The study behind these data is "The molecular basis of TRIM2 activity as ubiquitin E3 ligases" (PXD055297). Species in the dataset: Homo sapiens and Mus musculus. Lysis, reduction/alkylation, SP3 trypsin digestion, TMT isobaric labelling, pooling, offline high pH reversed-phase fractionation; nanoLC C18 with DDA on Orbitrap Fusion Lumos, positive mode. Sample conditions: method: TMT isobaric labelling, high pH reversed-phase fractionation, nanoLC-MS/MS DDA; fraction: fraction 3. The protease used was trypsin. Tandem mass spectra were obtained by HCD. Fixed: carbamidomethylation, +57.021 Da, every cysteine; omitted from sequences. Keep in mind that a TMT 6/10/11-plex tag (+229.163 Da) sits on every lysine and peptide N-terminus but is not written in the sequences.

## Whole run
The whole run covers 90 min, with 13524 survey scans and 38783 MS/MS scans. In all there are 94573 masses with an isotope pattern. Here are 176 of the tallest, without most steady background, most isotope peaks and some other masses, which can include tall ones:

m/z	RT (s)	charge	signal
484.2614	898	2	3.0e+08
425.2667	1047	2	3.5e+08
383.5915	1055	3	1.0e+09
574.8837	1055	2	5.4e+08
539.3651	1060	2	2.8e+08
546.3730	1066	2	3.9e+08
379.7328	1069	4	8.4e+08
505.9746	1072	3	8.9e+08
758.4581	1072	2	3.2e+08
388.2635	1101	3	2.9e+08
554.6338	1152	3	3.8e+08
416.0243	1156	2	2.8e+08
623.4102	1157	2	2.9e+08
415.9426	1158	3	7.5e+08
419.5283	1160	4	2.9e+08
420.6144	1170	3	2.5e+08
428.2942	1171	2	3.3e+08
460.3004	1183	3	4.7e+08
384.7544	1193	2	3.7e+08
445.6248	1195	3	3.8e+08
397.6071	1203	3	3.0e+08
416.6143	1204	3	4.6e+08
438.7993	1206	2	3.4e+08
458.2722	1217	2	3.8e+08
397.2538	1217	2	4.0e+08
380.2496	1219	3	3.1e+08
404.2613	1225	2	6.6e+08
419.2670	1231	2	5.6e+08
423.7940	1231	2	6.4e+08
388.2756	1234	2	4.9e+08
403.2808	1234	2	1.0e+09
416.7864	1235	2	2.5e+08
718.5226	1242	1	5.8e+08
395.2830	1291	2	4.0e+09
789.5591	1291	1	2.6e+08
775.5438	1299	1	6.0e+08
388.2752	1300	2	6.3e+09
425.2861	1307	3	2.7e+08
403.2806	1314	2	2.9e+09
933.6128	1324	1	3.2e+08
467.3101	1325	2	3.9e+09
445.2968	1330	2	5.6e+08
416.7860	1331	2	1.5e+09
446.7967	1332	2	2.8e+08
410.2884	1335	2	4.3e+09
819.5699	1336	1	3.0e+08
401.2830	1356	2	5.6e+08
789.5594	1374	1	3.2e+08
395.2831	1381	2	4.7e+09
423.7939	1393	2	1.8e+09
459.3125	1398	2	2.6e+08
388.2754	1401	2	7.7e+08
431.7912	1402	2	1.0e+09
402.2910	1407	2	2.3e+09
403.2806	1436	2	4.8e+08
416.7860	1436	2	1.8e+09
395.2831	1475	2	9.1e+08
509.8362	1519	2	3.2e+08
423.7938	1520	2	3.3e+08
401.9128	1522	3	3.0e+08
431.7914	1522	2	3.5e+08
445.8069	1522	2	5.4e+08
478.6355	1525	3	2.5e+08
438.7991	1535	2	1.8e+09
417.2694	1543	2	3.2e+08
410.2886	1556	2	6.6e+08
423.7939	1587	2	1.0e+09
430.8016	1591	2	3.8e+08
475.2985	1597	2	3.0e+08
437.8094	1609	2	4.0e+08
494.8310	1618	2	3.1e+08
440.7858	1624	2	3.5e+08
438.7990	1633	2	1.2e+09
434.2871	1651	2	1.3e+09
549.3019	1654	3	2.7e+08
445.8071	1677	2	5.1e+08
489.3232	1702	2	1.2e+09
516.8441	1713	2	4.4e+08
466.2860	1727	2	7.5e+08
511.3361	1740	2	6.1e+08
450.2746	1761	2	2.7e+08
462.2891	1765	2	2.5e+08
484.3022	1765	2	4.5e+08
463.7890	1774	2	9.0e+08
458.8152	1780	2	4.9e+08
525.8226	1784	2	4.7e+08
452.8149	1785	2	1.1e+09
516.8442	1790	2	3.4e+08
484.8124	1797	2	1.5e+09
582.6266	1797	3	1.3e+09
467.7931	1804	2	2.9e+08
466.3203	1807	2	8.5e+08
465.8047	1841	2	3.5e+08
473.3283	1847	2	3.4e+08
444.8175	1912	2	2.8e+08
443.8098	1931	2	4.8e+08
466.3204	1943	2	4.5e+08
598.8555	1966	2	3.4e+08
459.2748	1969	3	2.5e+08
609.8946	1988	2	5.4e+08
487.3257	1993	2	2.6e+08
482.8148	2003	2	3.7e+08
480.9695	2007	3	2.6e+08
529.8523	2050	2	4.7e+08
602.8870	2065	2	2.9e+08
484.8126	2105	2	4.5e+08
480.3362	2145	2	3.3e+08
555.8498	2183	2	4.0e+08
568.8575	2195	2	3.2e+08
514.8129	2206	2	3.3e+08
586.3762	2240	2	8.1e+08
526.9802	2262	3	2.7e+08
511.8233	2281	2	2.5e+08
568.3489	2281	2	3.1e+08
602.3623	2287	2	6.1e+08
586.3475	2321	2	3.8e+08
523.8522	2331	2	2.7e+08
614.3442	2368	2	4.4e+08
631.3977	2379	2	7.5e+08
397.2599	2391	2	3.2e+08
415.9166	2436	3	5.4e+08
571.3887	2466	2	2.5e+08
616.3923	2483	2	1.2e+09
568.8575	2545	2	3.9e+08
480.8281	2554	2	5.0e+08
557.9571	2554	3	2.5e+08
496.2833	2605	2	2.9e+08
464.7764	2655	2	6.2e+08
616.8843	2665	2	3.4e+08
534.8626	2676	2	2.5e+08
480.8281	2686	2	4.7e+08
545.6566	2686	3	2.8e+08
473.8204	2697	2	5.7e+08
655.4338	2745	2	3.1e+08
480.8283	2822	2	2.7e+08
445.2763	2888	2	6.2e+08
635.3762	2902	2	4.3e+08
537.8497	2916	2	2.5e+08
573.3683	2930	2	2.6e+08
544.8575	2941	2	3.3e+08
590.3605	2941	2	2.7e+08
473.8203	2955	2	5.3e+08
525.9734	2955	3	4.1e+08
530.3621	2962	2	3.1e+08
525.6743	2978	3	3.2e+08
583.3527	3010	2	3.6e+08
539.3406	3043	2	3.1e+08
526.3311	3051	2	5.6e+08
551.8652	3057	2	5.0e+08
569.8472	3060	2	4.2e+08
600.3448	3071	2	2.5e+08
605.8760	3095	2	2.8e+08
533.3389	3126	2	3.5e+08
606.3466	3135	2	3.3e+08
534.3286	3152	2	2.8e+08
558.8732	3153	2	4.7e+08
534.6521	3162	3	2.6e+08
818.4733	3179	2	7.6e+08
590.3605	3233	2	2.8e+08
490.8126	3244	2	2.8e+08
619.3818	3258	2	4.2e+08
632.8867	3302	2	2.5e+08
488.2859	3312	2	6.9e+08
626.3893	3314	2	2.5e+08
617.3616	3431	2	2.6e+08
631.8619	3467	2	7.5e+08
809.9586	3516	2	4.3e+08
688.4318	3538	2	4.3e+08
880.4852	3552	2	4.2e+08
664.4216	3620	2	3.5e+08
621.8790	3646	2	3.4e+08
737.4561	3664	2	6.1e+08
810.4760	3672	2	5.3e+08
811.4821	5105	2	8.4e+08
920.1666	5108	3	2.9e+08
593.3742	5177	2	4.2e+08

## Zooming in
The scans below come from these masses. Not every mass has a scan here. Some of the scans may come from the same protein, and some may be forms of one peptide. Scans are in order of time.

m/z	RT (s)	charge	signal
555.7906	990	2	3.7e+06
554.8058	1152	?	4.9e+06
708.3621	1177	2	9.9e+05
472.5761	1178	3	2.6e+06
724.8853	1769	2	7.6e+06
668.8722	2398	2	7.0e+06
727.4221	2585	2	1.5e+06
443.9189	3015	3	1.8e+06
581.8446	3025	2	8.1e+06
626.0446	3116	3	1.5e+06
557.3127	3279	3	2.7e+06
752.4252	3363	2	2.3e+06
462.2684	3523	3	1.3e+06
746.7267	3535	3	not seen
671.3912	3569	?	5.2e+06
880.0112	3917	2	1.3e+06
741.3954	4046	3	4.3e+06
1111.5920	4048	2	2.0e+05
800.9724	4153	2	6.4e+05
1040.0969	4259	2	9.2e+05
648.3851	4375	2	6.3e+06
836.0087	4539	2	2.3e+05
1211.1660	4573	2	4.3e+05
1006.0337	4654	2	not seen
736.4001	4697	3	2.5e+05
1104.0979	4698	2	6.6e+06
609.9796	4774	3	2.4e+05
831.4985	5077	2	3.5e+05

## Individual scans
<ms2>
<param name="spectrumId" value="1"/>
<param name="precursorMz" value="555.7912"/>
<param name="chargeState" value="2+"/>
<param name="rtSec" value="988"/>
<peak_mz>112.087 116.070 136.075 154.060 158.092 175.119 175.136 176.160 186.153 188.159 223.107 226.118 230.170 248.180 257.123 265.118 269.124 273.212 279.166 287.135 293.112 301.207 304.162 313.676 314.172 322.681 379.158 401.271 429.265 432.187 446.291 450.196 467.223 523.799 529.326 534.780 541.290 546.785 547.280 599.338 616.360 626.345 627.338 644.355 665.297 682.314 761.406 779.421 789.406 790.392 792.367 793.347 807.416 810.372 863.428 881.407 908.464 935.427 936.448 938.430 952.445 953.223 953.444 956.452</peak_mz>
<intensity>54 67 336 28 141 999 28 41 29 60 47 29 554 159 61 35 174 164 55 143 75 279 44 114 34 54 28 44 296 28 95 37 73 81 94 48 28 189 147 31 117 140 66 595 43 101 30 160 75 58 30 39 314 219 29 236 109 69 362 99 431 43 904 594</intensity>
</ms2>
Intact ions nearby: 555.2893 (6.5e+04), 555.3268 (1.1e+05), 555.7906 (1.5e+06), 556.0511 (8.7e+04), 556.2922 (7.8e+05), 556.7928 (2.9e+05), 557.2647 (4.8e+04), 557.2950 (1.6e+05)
Proposed peptide: AQQSYER, 0.99
Annotated peaks: imm(R-NH3) 112.087, imm(Y) 136.075, y1-NH3 158.092, y1 175.119, tag ion 230.170, internal QQ 257.123, internal YE-CO 265.118, a1 273.212, y2-NH3 287.135, internal YE 293.112, b1 301.207, y2 304.162, internal QSY 379.158, a2 401.271, b2 429.265, y3-NH3 450.196, y3 467.223, a3 529.326, prec-H2O++ 546.785, prec-NH3++ 547.280, a4 616.360, b4-H2O 626.345, b4 644.355, y5 682.314, a5 779.421, b5-H2O 789.406, b5-NH3 790.392, y6-H2O 792.367, y6-NH3 793.347, b5 807.416, y6 810.372

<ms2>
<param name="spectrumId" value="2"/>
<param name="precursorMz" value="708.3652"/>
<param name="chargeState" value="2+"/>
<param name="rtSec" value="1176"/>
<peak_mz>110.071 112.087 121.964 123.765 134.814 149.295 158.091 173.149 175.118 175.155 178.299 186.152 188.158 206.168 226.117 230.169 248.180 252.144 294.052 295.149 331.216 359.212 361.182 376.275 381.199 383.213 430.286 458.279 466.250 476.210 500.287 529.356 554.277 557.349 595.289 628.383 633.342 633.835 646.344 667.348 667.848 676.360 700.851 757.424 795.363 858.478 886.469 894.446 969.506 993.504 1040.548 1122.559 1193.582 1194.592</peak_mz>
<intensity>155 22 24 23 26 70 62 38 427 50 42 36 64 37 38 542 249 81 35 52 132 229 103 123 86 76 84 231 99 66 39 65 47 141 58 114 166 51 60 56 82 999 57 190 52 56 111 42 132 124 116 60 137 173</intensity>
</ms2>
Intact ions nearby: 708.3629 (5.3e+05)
Proposed peptide: EVVAEEM(ox)AHR, 0.90
Annotated peaks: imm(H) 110.071, imm(R-NH3) 112.087, y1-NH3 158.091, y1 175.118, tag ion 230.169, y2-NH3 295.149, a1 331.216, b1 359.212, y3 383.213, a2 430.286, b2 458.279, y4-CH4SO 466.250, a3 529.356, b3 557.349, y5-CH4SO 595.289, b4 628.383, prec-CH4SO++ 676.360, b5 757.424, a6 858.478, b6 886.469, b7-CH4SO 969.506, y9-CH4SO 993.504

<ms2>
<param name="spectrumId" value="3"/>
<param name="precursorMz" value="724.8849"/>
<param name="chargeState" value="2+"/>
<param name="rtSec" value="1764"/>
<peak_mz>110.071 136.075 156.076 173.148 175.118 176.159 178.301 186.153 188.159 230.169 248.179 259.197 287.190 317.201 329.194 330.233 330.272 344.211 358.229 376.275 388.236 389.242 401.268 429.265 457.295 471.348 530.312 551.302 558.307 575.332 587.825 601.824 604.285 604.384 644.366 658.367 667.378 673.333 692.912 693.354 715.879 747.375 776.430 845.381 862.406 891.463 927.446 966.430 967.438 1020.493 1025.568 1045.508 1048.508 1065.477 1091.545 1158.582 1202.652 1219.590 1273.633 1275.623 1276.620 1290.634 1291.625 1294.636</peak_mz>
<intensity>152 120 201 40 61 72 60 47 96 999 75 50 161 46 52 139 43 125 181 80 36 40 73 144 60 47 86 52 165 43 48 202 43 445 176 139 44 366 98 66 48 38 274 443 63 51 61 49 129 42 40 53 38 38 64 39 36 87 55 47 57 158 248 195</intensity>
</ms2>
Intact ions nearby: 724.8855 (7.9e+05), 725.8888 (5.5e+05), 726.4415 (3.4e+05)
Proposed peptide: GAAEDGDKLD, 0.99
Annotated peaks: tag ion 230.169, a1 259.197, b1 287.190, a2 330.233, b2 358.229, a3 401.268, b3 429.265, internal KL 471.348, a4 530.312, b4 558.307, b8++ 601.824, y3 604.384, b9++ 658.367, b5 673.333, prec-H2O++ 715.879, y5 776.430, b7 845.381, y6 891.463, y7 1020.493, y8 1091.545, b8 1202.652

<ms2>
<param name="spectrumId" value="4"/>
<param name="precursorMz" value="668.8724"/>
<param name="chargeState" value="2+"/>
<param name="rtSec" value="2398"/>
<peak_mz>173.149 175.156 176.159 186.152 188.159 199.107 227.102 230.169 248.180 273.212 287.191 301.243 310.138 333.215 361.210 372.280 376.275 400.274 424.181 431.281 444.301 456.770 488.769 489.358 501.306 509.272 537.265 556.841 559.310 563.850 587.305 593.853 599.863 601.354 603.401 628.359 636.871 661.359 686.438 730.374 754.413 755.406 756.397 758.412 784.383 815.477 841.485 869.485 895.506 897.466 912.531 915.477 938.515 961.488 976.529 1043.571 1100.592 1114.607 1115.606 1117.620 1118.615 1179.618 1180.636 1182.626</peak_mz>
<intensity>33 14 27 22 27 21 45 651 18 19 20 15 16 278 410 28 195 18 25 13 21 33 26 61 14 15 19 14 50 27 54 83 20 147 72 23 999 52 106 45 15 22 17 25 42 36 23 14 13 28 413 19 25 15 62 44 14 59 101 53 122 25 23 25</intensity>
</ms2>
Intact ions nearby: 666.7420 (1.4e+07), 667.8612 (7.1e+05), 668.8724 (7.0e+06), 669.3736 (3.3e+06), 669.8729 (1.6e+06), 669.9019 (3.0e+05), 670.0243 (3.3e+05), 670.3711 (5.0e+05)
Proposed peptide: MPEM(ox)NIK, 0.99
Annotated peaks: tag ion 230.169, a1 333.215, b1 361.210, y1 376.275, y6-CH4SO++ 456.770, y6++ 488.769, y2 489.358, a3 559.310, b3 587.305, y3 603.401, prec-CH4SO++ 636.871, y4-CH4SO 686.438, b5-CH4SO 784.383, y5-CH4SO 815.477, b6-CH4SO 897.466, y6-CH4SO 912.531, y6 976.529

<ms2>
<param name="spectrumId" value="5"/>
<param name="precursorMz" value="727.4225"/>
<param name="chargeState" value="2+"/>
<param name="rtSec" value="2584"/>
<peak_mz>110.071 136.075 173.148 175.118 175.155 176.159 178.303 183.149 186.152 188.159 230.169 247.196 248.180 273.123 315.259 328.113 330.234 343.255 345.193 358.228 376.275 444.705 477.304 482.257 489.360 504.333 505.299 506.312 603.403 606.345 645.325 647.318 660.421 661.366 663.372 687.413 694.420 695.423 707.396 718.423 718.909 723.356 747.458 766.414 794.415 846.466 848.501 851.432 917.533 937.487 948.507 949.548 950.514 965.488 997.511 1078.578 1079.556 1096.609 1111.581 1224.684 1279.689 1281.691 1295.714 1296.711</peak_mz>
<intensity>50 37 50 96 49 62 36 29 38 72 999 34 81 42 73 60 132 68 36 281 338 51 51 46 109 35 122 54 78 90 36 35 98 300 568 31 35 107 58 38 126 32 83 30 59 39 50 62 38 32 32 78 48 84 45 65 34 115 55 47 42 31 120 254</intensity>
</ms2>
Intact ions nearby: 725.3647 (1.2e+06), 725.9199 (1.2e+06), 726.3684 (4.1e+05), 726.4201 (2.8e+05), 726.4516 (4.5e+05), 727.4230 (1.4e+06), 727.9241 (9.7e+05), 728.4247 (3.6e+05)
Proposed peptide: QFTTSGNLK, 0.99
Annotated peaks: tag ion 230.169, a1 330.234, b1 358.228, y1 376.275, a2 477.304, y2 489.360, b2 505.299, y3 603.403, b3 606.345, y4 660.421, b4 707.396, prec-H2O++ 718.423, prec-NH3++ 718.909, y5 747.458, b5 794.415, y6 848.501, b6 851.432, a7 937.487, y7 949.548, b7 965.488, b8 1078.578, y8 1096.609

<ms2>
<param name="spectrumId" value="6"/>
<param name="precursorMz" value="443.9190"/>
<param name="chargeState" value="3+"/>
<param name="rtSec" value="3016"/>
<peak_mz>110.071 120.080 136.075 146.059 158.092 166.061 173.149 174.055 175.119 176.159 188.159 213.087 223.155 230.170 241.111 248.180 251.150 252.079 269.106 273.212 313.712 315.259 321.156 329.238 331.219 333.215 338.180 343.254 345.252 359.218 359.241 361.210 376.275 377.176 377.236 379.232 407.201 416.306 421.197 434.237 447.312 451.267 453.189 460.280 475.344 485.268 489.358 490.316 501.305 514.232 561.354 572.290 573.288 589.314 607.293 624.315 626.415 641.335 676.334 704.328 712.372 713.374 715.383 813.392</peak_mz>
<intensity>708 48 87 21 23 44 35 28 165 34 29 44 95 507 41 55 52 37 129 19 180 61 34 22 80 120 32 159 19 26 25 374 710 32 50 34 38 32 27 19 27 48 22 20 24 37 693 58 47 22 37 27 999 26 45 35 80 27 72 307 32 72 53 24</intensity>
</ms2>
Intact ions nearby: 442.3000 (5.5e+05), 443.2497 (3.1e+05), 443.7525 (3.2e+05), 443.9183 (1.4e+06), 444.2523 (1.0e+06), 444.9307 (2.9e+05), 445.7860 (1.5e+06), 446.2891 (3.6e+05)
Proposed peptide: MPDMHIK, 0.99
Annotated peaks: imm(H) 110.071, internal PD 213.087, internal HI-CO 223.155, tag ion 230.170, internal MH-CO 241.111, internal HI 251.150, internal MH 269.106, y3++ 313.712, a1 333.215, b1 361.210, y1 376.275, y4++ 379.232, b5++ 421.197, y6++ 485.268, y2 489.358, b3 573.288, y3 626.415, a4 676.334, b4 704.328

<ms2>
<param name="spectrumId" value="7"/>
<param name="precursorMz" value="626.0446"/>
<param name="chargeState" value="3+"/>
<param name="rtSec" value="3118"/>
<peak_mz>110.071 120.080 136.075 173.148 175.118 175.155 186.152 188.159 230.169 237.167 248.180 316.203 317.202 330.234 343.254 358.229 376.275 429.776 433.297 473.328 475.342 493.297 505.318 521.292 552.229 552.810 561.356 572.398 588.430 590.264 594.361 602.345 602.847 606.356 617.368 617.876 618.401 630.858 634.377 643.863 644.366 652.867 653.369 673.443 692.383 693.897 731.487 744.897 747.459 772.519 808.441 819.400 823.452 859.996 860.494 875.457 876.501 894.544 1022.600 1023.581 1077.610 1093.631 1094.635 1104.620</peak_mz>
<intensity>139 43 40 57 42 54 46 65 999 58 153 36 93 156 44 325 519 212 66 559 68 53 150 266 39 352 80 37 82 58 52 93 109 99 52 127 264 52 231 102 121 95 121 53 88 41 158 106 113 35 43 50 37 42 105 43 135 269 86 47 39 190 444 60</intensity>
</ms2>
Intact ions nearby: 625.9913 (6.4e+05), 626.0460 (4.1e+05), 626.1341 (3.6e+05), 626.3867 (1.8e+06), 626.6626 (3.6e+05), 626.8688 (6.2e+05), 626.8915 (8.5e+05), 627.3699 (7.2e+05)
Proposed peptide: VKGDMDVTVPK, 0.80
Annotated peaks: tag ion 230.169, y2++ 237.167, y1 376.275, b4++ 429.776, y2 473.328, b6++ 552.810, y3 572.398, b7++ 602.345, b7++ M+1 602.847, b8-H2O++ 643.863, b8-H2O++ M+1 644.366, b8++ 652.867, b8++ M+1 653.369, y4 673.443, y5 772.519, b6 1104.620

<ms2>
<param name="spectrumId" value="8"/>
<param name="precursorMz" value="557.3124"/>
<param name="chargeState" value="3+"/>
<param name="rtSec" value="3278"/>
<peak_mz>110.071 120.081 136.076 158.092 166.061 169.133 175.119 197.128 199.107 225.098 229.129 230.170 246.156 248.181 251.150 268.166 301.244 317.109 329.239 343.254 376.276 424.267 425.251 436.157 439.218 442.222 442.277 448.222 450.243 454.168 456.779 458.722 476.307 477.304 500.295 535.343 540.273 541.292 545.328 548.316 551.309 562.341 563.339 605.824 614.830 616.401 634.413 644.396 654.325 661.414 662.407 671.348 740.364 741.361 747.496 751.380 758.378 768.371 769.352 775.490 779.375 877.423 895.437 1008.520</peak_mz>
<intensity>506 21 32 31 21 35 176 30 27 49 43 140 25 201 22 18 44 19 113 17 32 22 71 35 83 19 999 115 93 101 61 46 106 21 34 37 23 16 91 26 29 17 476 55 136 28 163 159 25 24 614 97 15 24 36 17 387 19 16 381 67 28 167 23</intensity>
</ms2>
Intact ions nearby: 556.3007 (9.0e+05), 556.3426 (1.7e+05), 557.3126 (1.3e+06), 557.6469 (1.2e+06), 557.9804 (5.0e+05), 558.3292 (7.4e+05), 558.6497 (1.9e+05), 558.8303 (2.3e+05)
Proposed peptide: VFSVIHSNDPVAR, 0.99
Annotated peaks: imm(H) 110.071, imm(F) 120.081, y1-NH3 158.092, internal PV-CO 169.133, y1 175.119, internal PV 197.128, internal HS 225.098, y2-NH3 229.129, tag ion 230.170, y2 246.156, internal IH 251.150, internal PVA 268.166, a1 301.244, internal SND 317.109, b1 329.239, y4-H2O 424.267, y4-NH3 425.251, y8-H2O++ 439.218, y4 442.277, y8++ 448.222, internal HSND 454.168, b6++ 456.779, b2 476.307, b7++ 500.295, a3 535.343, y5-NH3 540.273, b3-H2O 545.328, b8-H2O++ 548.316, prec-H2O+++ 551.309, b3 563.339, b9-H2O++ 605.824, b9++ 614.830, a4 634.413, b4-H2O 644.396, y6-NH3 654.325, b4 662.407, y6 671.348, y7-H2O 740.364, a5 747.496, y7 758.378, b5 775.490, y8-H2O 877.423, y8 895.437, y9 1008.520

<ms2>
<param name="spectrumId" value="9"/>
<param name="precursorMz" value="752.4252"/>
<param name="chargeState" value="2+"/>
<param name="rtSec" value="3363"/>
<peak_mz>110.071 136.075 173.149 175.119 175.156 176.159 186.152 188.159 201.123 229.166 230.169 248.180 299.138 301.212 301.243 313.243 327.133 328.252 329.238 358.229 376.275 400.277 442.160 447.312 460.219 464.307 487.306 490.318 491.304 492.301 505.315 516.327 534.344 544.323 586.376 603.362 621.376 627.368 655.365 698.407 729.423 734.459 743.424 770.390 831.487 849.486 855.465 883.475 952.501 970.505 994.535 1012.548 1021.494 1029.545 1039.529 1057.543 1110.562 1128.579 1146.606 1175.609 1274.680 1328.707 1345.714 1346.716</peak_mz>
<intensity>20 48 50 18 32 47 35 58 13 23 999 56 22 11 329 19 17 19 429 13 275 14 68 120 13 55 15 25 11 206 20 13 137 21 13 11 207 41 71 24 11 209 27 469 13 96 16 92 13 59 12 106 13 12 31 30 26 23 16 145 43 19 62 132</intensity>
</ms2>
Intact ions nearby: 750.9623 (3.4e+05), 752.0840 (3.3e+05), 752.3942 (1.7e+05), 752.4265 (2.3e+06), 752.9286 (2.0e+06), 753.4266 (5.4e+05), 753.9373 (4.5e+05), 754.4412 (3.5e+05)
Proposed peptide: VYYDISSAK, 0.99
Annotated peaks: imm(Y) 136.075, internal IS 201.123, tag ion 230.169, internal YY-CO 299.138, a1 301.243, internal YY 327.133, b1 329.238, y1 376.275, internal YYD 442.160, y2 447.312, a2 464.307, b2 492.301, y3 534.344, y4-H2O 603.362, y4 621.376, a3 627.368, b3 655.365, y5 734.459, prec-H2O++ 743.424, b4 770.390, y6 849.486, b5 883.475, b6-H2O 952.501, b6 970.505, y7-H2O 994.535, y7 1012.548, a7 1029.545, b7-H2O 1039.529, b7 1057.543, b8-H2O 1110.562, b8 1128.579, y8 1175.609

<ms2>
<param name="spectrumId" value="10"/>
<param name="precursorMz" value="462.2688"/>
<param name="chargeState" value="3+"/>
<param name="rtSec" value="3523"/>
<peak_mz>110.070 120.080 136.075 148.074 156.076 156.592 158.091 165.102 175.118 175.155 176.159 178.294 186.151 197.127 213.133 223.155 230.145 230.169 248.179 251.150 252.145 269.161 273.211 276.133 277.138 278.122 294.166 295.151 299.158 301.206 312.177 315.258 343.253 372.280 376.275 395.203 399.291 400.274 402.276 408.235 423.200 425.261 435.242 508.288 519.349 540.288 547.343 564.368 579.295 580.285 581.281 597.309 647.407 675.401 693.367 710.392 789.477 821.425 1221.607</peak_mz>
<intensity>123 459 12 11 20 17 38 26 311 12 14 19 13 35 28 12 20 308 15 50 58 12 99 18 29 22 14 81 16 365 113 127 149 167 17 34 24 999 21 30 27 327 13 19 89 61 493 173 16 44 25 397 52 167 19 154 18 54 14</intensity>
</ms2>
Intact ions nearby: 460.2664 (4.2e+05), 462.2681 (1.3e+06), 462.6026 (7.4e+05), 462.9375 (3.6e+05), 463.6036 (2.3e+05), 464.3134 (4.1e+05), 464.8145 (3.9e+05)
Proposed peptide: AVFQLGDLHR, 0.99
Annotated peaks: imm(H) 110.070, imm(F) 120.080, y2++ 156.592, y1-NH3 158.091, y1 175.118, y3++ 213.133, internal LH-CO 223.155, tag ion 230.169, internal LH 251.150, a1 273.211, internal FQ 276.133, y2-H2O 294.166, y2-NH3 295.151, y5++ 299.158, b1 301.206, y2 312.177, a2 372.280, b2 400.274, y3-NH3 408.235, internal GDLH 423.200, y3 425.261, a3 519.349, y4 540.288, b3 547.343, y5-H2O 579.295, y5-NH3 580.285, y5 597.309, a4 647.407, b4 675.401, y6-NH3 693.367, y6 710.392, y7-NH3 821.425

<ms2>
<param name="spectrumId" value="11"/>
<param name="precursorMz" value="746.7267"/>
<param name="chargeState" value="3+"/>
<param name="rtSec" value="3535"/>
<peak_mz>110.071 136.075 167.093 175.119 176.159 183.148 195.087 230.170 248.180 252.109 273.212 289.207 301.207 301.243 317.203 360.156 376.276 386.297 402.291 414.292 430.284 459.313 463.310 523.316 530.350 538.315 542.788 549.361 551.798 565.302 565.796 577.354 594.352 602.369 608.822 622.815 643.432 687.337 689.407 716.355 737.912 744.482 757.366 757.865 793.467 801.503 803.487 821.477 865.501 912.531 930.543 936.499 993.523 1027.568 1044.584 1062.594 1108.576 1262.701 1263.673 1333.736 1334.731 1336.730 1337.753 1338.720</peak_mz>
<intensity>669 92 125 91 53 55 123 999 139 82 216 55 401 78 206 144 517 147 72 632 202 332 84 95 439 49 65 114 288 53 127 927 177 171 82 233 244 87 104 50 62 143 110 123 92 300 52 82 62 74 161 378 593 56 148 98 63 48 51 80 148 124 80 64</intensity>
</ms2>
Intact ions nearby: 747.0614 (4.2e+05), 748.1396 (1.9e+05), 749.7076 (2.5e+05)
Proposed peptide: AIYPFDGHNEGTLAM(ox)K, 0.99
Annotated peaks: imm(H) 110.071, imm(Y) 136.075, internal GH-CO 167.093, internal GH 195.087, tag ion 230.170, internal HN 252.109, a1 273.212, b1 301.207, internal PFD 360.156, y1 376.276, a2 386.297, b2 414.292, y2-CH4SO 459.313, y2 523.316, y3-CH4SO 530.350, a3 549.361, b8++ 565.796, b3 577.354, y3 594.352, b9++ 622.815, y4-CH4SO 643.432, b10++ 687.337, y5-CH4SO 744.482, b12-H2O++ 757.366, b12-NH3++ 757.865, y6-CH4SO 801.503, b5 821.477, y6 865.501, y7-CH4SO 930.543, b6 936.499, b7 993.523, y8-CH4SO 1044.584

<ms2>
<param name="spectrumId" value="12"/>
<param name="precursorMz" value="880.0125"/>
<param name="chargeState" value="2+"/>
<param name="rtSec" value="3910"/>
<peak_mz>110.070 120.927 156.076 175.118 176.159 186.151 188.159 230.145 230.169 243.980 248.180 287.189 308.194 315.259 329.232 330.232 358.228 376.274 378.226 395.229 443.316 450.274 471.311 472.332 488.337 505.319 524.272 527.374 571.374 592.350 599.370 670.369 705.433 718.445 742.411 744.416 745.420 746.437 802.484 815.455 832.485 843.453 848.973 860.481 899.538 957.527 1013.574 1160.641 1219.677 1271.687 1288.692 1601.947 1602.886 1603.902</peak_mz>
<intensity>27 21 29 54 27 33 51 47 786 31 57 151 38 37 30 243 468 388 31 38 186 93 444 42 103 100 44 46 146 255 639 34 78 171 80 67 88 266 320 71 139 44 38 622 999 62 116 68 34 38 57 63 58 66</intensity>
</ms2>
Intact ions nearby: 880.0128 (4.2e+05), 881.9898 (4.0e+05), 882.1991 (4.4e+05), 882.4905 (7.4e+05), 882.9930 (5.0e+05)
Proposed peptide: GAIQFNPPLSEK, 0.99
Annotated peaks: tag ion 230.169, b1 287.189, internal PPL 308.194, a2 330.232, b2 358.228, y1 376.274, internal PPLS 395.229, a3 443.316, y6++ 450.274, b3 471.311, y2 505.319, internal PPLSE 524.272, a4 571.374, y3 592.350, b4 599.370, y4 705.433, a5 718.445, b5 746.437, y5 802.484, a6 832.485, b6-NH3 843.453, b6 860.481, y6 899.538, b7 957.527, y7 1013.574, y8 1160.641, y9-NH3 1271.687, y9 1288.692

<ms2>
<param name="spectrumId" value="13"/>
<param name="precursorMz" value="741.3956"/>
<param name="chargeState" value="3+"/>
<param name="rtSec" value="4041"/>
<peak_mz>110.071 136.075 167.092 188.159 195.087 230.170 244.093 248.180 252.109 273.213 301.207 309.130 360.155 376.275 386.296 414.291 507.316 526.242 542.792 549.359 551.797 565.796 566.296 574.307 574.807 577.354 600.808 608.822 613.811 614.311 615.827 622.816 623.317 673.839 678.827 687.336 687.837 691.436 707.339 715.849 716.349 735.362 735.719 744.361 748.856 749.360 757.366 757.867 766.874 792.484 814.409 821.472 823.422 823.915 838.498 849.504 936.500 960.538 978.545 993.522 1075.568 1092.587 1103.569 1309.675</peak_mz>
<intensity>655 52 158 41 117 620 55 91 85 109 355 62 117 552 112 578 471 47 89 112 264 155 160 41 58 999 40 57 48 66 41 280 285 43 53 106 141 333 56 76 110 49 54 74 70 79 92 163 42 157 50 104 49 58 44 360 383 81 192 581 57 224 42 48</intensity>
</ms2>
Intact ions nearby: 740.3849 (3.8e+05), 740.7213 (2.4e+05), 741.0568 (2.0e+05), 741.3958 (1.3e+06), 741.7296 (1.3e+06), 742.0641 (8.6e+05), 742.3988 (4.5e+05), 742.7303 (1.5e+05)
Against scan 11, this peptide measures about 15.99 Da lighter. Shared peaks include scan 11's b3, b5, b6, b7, b8++, b9++, b10++ and y1. Shifted by that mass: scan 11's y2 to 507.316, y6 to 849.504.
Proposed peptide: AIYPFDGHNEGTLAMK, 0.99
Annotated peaks: imm(H) 110.071, imm(Y) 136.075, internal GH-CO 167.092, internal GH 195.087, tag ion 230.170, internal NE 244.093, internal HN 252.109, a1 273.213, b1 301.207, internal GHN 309.130, internal PFD 360.155, y1 376.275, a2 386.296, b2 414.291, y2 507.316, a3 549.359, b8++ 565.796, b8++ M+1 566.296, b3 577.354, b9-H2O++ 613.811, b9-H2O++ M+1 614.311, b9++ 622.816, b9++ M+1 623.317, b10-NH3++ 678.827, b10++ 687.336, b10++ M+1 687.837, y4 691.436, b11-NH3++ 707.339, b11++ 715.849, b11++ M+1 716.349, prec-NH3+++ 735.719, b12-H2O++ 757.366, b12-H2O++ M+1 757.867, y5 792.484, b5 821.472, y6 849.504, b6 936.500, y7-H2O 960.538, y7 978.545, b7 993.522, y8-NH3 1075.568, y8 1092.587

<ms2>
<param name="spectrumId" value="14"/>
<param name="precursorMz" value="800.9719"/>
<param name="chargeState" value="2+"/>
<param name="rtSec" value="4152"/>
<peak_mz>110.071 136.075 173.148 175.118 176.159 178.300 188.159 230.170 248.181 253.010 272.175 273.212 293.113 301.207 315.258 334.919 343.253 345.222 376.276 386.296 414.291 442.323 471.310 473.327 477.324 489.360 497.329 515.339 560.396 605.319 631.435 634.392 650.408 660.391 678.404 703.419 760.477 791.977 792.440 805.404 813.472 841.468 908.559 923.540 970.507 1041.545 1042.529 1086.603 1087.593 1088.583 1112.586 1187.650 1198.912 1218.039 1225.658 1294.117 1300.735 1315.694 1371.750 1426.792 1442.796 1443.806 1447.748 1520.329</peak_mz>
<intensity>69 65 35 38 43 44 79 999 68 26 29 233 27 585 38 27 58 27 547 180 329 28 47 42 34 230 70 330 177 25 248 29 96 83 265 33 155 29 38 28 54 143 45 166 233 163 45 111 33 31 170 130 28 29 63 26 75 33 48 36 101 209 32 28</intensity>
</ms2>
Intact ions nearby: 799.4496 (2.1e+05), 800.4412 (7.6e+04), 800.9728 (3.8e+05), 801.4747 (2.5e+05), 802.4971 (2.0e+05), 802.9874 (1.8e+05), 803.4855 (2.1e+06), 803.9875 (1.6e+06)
Proposed peptide: AITYYEAALK, 0.99
Annotated peaks: imm(Y) 136.075, tag ion 230.170, a1 273.212, internal YE 293.113, b1 301.207, y1 376.276, a2 386.296, b2 414.291, y2 489.360, b3-H2O 497.329, b3 515.339, y3 560.396, y4 631.435, a4 650.408, b4-H2O 660.391, b4 678.404, y5 760.477, a5 813.472, b5 841.468, y6 923.540, b6 970.507, b7 1041.545, y7 1086.603, b8 1112.586, y8 1187.650, b9 1225.658, y9 1300.735

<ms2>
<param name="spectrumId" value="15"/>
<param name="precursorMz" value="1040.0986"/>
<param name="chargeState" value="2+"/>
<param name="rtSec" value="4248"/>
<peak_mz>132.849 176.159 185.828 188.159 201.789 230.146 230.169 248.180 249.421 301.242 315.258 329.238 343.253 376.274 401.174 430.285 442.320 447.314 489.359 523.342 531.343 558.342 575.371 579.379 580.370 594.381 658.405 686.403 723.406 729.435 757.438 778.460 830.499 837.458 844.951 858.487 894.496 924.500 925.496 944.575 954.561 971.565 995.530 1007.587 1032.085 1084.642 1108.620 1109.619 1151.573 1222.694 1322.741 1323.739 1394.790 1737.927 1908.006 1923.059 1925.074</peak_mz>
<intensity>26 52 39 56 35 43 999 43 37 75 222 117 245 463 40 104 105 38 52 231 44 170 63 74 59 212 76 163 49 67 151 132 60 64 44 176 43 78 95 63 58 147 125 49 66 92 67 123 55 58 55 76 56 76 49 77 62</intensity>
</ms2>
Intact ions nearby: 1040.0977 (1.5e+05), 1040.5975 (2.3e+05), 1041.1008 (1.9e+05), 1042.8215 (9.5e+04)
Proposed peptide: ISQQATLLASNEAFK, 0.99
Annotated peaks: tag ion 230.169, a1 315.258, b1 343.253, y1 376.274, b2 430.285, y2 523.342, b3 558.342, y3 594.381, a4 658.405, b4 686.403, b5 757.438, y5 837.458, b6 858.487, y6 924.500, b7 971.565, y7 995.530, b8 1084.642, y8 1108.620, y10 1322.741, y10 M+1 1323.739

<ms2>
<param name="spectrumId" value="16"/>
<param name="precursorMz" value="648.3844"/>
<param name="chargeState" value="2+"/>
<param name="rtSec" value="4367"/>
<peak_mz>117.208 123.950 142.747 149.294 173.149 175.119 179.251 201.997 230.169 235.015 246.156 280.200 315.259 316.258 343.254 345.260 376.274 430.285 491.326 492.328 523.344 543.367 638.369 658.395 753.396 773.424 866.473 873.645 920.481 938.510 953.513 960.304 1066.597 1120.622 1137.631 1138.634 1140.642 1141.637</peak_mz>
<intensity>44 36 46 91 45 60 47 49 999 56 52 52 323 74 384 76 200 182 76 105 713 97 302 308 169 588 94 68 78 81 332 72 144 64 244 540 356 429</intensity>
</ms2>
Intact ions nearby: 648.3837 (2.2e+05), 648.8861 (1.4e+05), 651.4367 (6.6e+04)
Proposed peptide: LSLDDFK, 0.99
Annotated peaks: tag ion 230.169, a1 315.259, b1 343.254, y1 376.274, b2 430.285, y2 523.344, b3 543.367, y3 638.369, b4 658.395, y4 753.396, b5 773.424, y5 866.473, b6 920.481, y6 953.513

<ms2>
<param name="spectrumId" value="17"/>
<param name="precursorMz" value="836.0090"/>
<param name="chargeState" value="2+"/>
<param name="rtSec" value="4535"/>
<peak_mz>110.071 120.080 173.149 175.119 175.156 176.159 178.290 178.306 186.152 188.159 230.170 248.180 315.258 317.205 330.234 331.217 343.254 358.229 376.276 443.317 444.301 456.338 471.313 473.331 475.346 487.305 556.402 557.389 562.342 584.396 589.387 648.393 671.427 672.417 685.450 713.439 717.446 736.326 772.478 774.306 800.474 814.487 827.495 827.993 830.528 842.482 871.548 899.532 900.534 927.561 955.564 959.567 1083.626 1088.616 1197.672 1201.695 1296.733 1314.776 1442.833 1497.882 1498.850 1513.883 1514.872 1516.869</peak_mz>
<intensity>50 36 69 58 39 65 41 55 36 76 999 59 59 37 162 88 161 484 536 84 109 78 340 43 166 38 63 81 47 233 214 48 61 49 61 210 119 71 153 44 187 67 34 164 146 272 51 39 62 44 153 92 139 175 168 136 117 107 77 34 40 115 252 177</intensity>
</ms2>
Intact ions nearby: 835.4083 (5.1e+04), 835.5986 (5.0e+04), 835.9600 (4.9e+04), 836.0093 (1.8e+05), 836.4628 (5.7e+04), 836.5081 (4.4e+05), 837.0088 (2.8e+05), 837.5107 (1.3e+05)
Proposed peptide: TLLQDVPLGEK, 0.99
Annotated peaks: tag ion 230.170, b1 331.217, y1 376.276, b2 444.301, y2-H2O 487.305, b3 557.389, y3 562.342, b4 685.450, y5 772.478, b5 800.474, prec-NH3++ 827.495, y6 871.548, b6 899.532
Likely also present: QLIEELQNVK [z=2] - b2 471.313, y2 475.346, b3 584.396, y3 589.387, b4 713.439, y4 717.446, y5 830.528, b5 842.482, b6 955.564, b7 1083.626, y7 1088.616, b8 1197.672, y8 1201.695, b9 1296.733

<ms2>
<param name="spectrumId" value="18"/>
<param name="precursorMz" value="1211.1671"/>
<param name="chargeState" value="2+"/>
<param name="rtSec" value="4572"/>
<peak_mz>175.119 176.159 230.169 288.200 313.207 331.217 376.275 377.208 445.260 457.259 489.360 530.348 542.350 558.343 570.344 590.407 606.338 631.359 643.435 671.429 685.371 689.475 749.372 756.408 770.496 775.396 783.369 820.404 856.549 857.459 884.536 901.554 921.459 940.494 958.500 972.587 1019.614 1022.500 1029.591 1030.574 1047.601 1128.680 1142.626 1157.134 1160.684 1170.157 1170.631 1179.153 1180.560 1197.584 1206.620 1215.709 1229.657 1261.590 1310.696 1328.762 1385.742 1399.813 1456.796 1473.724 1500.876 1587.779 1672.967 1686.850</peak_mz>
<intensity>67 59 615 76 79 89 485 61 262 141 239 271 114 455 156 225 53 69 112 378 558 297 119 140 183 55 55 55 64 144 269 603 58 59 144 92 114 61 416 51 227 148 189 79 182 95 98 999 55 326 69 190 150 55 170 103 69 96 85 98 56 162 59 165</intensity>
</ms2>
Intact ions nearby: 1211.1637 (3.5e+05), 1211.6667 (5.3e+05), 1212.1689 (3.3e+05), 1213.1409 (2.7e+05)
Proposed peptide: M(ox)SGIDATTALSVGAPDVTLK, 0.99
Annotated peaks: tag ion 230.169, y1 376.275, b1 377.208, b3-CH4SO 457.259, y2 489.360, b4-CH4SO 570.344, y3 590.407, b5-CH4SO 685.371, y4 689.475, b5 749.372, b6-CH4SO 756.408, b6 820.404, b7-CH4SO 857.459, y6-NH3 884.536, y6 901.554, b7 921.459, b8-CH4SO 958.500, y7 972.587, b8 1022.500, y9 1128.680, b10-CH4SO 1142.626, b10 1206.620, y10 1215.709, b11-CH4SO 1229.657, b13-CH4SO 1385.742, y13 1500.876, y15 1672.967

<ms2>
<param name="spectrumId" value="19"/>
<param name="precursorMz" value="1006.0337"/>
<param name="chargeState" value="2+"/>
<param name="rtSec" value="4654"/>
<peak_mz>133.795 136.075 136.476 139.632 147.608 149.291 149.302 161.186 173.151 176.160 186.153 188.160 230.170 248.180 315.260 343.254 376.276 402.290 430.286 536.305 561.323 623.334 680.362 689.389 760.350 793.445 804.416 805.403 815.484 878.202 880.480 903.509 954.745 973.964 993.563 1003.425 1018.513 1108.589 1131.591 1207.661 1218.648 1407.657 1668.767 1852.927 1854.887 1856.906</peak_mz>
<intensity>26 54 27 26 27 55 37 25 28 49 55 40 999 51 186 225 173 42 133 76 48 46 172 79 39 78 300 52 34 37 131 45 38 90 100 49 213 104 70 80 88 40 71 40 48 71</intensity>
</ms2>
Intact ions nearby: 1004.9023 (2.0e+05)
Proposed peptide: ISMQDVDLSLGSCK, 0.99
Annotated peaks: tag ion 230.170, a1 315.260, b1 343.254, y1 376.276, a2 402.290, b2 430.286, y2 536.305, b3 561.323, y3 623.334, y4 680.362, b4 689.389, y5 793.445, b5 804.416, y6 880.480, y7 993.563, b7 1018.513, y8 1108.589, b8 1131.591, y9 1207.661, b9 1218.648

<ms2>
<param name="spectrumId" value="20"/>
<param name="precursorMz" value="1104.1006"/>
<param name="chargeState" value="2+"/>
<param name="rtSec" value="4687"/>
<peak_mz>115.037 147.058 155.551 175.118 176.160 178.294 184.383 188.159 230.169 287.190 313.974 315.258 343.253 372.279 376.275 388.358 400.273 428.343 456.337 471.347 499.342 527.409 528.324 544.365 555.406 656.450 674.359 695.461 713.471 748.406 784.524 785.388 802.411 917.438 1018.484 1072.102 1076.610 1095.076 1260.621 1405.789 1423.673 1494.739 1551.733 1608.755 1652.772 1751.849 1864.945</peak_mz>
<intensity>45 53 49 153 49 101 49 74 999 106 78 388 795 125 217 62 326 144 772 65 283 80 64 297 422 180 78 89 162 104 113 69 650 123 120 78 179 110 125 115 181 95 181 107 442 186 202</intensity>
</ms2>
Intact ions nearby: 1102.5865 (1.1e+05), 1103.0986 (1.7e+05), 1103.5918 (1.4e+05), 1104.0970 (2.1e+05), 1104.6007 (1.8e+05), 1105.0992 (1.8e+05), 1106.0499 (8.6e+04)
Proposed peptide: LLVTGAYEITDQSGGAGGLR, 0.99
Annotated peaks: y1 175.118, tag ion 230.169, a1 315.258, b1 343.253, a2 428.343, b2 456.337, a3 527.409, b3 555.406, b4 656.450, y8 674.359, b5-H2O 695.461, b5 713.471, b6 784.524, y9-NH3 785.388, y9 802.411, y10 917.438, y11 1018.484, b8 1076.610, prec-H2O++ 1095.076, y13 1260.621, b11 1405.789, y14 1423.673, y15 1494.739, y16 1551.733, y17 1652.772, y18 1751.849, y19 1864.945

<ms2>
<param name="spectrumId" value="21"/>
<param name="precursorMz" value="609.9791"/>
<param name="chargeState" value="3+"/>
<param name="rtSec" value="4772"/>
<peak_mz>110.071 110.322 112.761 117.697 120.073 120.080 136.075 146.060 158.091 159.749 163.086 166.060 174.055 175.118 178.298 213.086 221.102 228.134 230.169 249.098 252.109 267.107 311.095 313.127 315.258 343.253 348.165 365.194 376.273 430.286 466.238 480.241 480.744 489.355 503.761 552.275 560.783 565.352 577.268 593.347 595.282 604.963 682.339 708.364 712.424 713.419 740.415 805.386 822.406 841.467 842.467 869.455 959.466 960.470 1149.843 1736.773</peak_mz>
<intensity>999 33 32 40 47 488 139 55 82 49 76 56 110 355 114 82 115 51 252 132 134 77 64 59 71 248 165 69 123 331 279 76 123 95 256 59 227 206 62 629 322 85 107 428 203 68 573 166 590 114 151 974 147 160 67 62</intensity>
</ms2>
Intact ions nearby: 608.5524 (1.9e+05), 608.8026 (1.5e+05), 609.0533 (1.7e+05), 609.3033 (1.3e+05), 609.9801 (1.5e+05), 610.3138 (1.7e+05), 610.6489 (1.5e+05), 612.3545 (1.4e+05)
Proposed peptide: LSYFEHNLETW(kyn)R, 0.90
Annotated peaks: imm(H) 110.071, imm(F) 120.080, imm(Y) 136.075, y1-NH3 158.091, y1 175.118, internal NL 228.134, tag ion 230.169, internal EH-H2O 249.098, internal HN 252.109, internal EH 267.107, a1 315.258, b1 343.253, y2-NH3 348.165, y2 365.194, b2 430.286, y3 466.238, y7++ 480.241, b6++ 503.761, b7-NH3++ 552.275, b7++ 560.783, a3 565.352, y4-H2O 577.268, b3 593.347, y4 595.282, y5 708.364, a4 712.424, b4 740.415, y6-NH3 805.386, y6 822.406, a5 841.467, b5 869.455, y7 959.466, y7 M+1 960.470

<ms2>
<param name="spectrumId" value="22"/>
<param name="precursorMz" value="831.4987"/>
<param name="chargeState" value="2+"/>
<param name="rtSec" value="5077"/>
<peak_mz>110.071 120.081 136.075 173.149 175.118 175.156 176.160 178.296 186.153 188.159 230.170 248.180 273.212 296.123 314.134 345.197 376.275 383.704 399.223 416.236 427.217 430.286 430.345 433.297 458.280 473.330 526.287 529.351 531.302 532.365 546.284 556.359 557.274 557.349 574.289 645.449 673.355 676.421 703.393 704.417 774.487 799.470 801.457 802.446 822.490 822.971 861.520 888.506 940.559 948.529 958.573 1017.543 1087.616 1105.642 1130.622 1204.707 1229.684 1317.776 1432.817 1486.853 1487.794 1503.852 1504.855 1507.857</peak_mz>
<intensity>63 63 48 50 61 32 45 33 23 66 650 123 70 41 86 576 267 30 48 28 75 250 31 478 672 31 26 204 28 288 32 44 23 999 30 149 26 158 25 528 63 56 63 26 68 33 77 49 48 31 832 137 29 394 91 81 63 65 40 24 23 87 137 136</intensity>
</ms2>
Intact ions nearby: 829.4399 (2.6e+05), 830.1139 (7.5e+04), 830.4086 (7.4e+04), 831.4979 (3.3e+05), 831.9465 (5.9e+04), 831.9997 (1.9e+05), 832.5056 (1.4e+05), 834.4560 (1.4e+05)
Proposed peptide: DLVFPSEIVGK, 0.99
Annotated peaks: imm(F) 120.081, tag ion 230.170, internal PSE-H2O 296.123, internal PSE 314.134, b1 345.197, y1 376.275, internal EIVG 399.223, internal PSEI 427.217, a2 430.286, y2 433.297, b2 458.280, internal PSEIV 526.287, a3 529.351, y3 532.365, b3 557.349, y4 645.449, a4 676.421, b4 704.417, y5 774.487, prec-H2O++ 822.490, y6 861.520, b6 888.506, y7-H2O 940.559, y7 958.573, b7 1017.543, y8 1105.642, b8 1130.622, y9 1204.707, b9 1229.684

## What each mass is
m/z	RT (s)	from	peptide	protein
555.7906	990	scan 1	AQQSYER	Fnbp1l
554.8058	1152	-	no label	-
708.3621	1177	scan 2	EVVAEEM(ox)AHR	Fnbp1l
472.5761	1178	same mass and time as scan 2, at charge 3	EVVAEEM(ox)AHR	Fnbp1l
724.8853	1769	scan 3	GAAEDGDKLD	Bcap31
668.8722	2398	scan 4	MPEM(ox)NIK	Ahnak
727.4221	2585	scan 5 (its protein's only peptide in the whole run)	QFTTSGNLK	Zbtb17 (rests on one peptide)
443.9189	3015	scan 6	MPDMHIK	Ahnak
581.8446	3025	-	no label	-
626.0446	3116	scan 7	VKGDMDVTVPK (uncertain)	Ahnak, if the peptide is right
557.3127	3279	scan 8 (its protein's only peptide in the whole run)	VFSVIHSNDPVAR	Ints7 (rests on one peptide)
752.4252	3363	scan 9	VYYDISSAK	Rock2
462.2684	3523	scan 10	AVFQLGDLHR	P4ha2
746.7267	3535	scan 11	AIYPFDGHNEGTLAM(ox)K	Fnbp1l
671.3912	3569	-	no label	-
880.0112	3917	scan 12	GAIQFNPPLSEK	Kdm1b
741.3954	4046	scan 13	AIYPFDGHNEGTLAMK	Fnbp1l
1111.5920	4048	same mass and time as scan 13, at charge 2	AIYPFDGHNEGTLAMK	Fnbp1l
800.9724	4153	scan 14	AITYYEAALK	Ttc21b
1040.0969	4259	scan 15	ISQQATLLASNEAFK	Bcap31
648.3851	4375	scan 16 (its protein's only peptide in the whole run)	LSLDDFK	Prdx3 (rests on one peptide)
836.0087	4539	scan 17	TLLQDVPLGEK	Kdm1b
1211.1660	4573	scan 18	M(ox)SGIDATTALSVGAPDVTLK	Ahnak
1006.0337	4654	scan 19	ISMQDVDLSLGSCK	Ahnak
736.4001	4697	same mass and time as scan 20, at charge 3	LLVTGAYEITDQSGGAGGLR	Tmed10
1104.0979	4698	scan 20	LLVTGAYEITDQSGGAGGLR	Tmed10
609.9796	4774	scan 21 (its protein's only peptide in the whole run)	LSYFEHNLETW(kyn)R	Gnl1 (rests on one peptide)
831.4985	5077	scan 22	DLVFPSEIVGK	Rps7

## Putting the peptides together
- Scans 1, 2, 11 and 13: 3 peptides of Formin-binding protein 1-like (Fnbp1l, Q8K012). These scans cover residues 87-96, 150-156 and 545-560 of its 605 residues.
- Scans 3 and 15: 2 peptides of B-cell receptor-associated protein 31 (Bcap31, Q61335). These scans cover residues 123-137 and 160-169 of its 245 residues.
- Scans 4, 6, 18 and 19: 4 peptides of AHNAK nucleoprotein (Ahnak, E9Q616). These scans cover residues 506-519, 935-941, 4227-4233 and 5127-5146 of its 5656 residues. Scan 7 may belong here too.
- Scans 12 and 17: 2 peptides of Lysine-specific histone demethylase 1B (Kdm1b, Q8CIG3). These scans cover residues 508-518 and 641-652 of its 826 residues.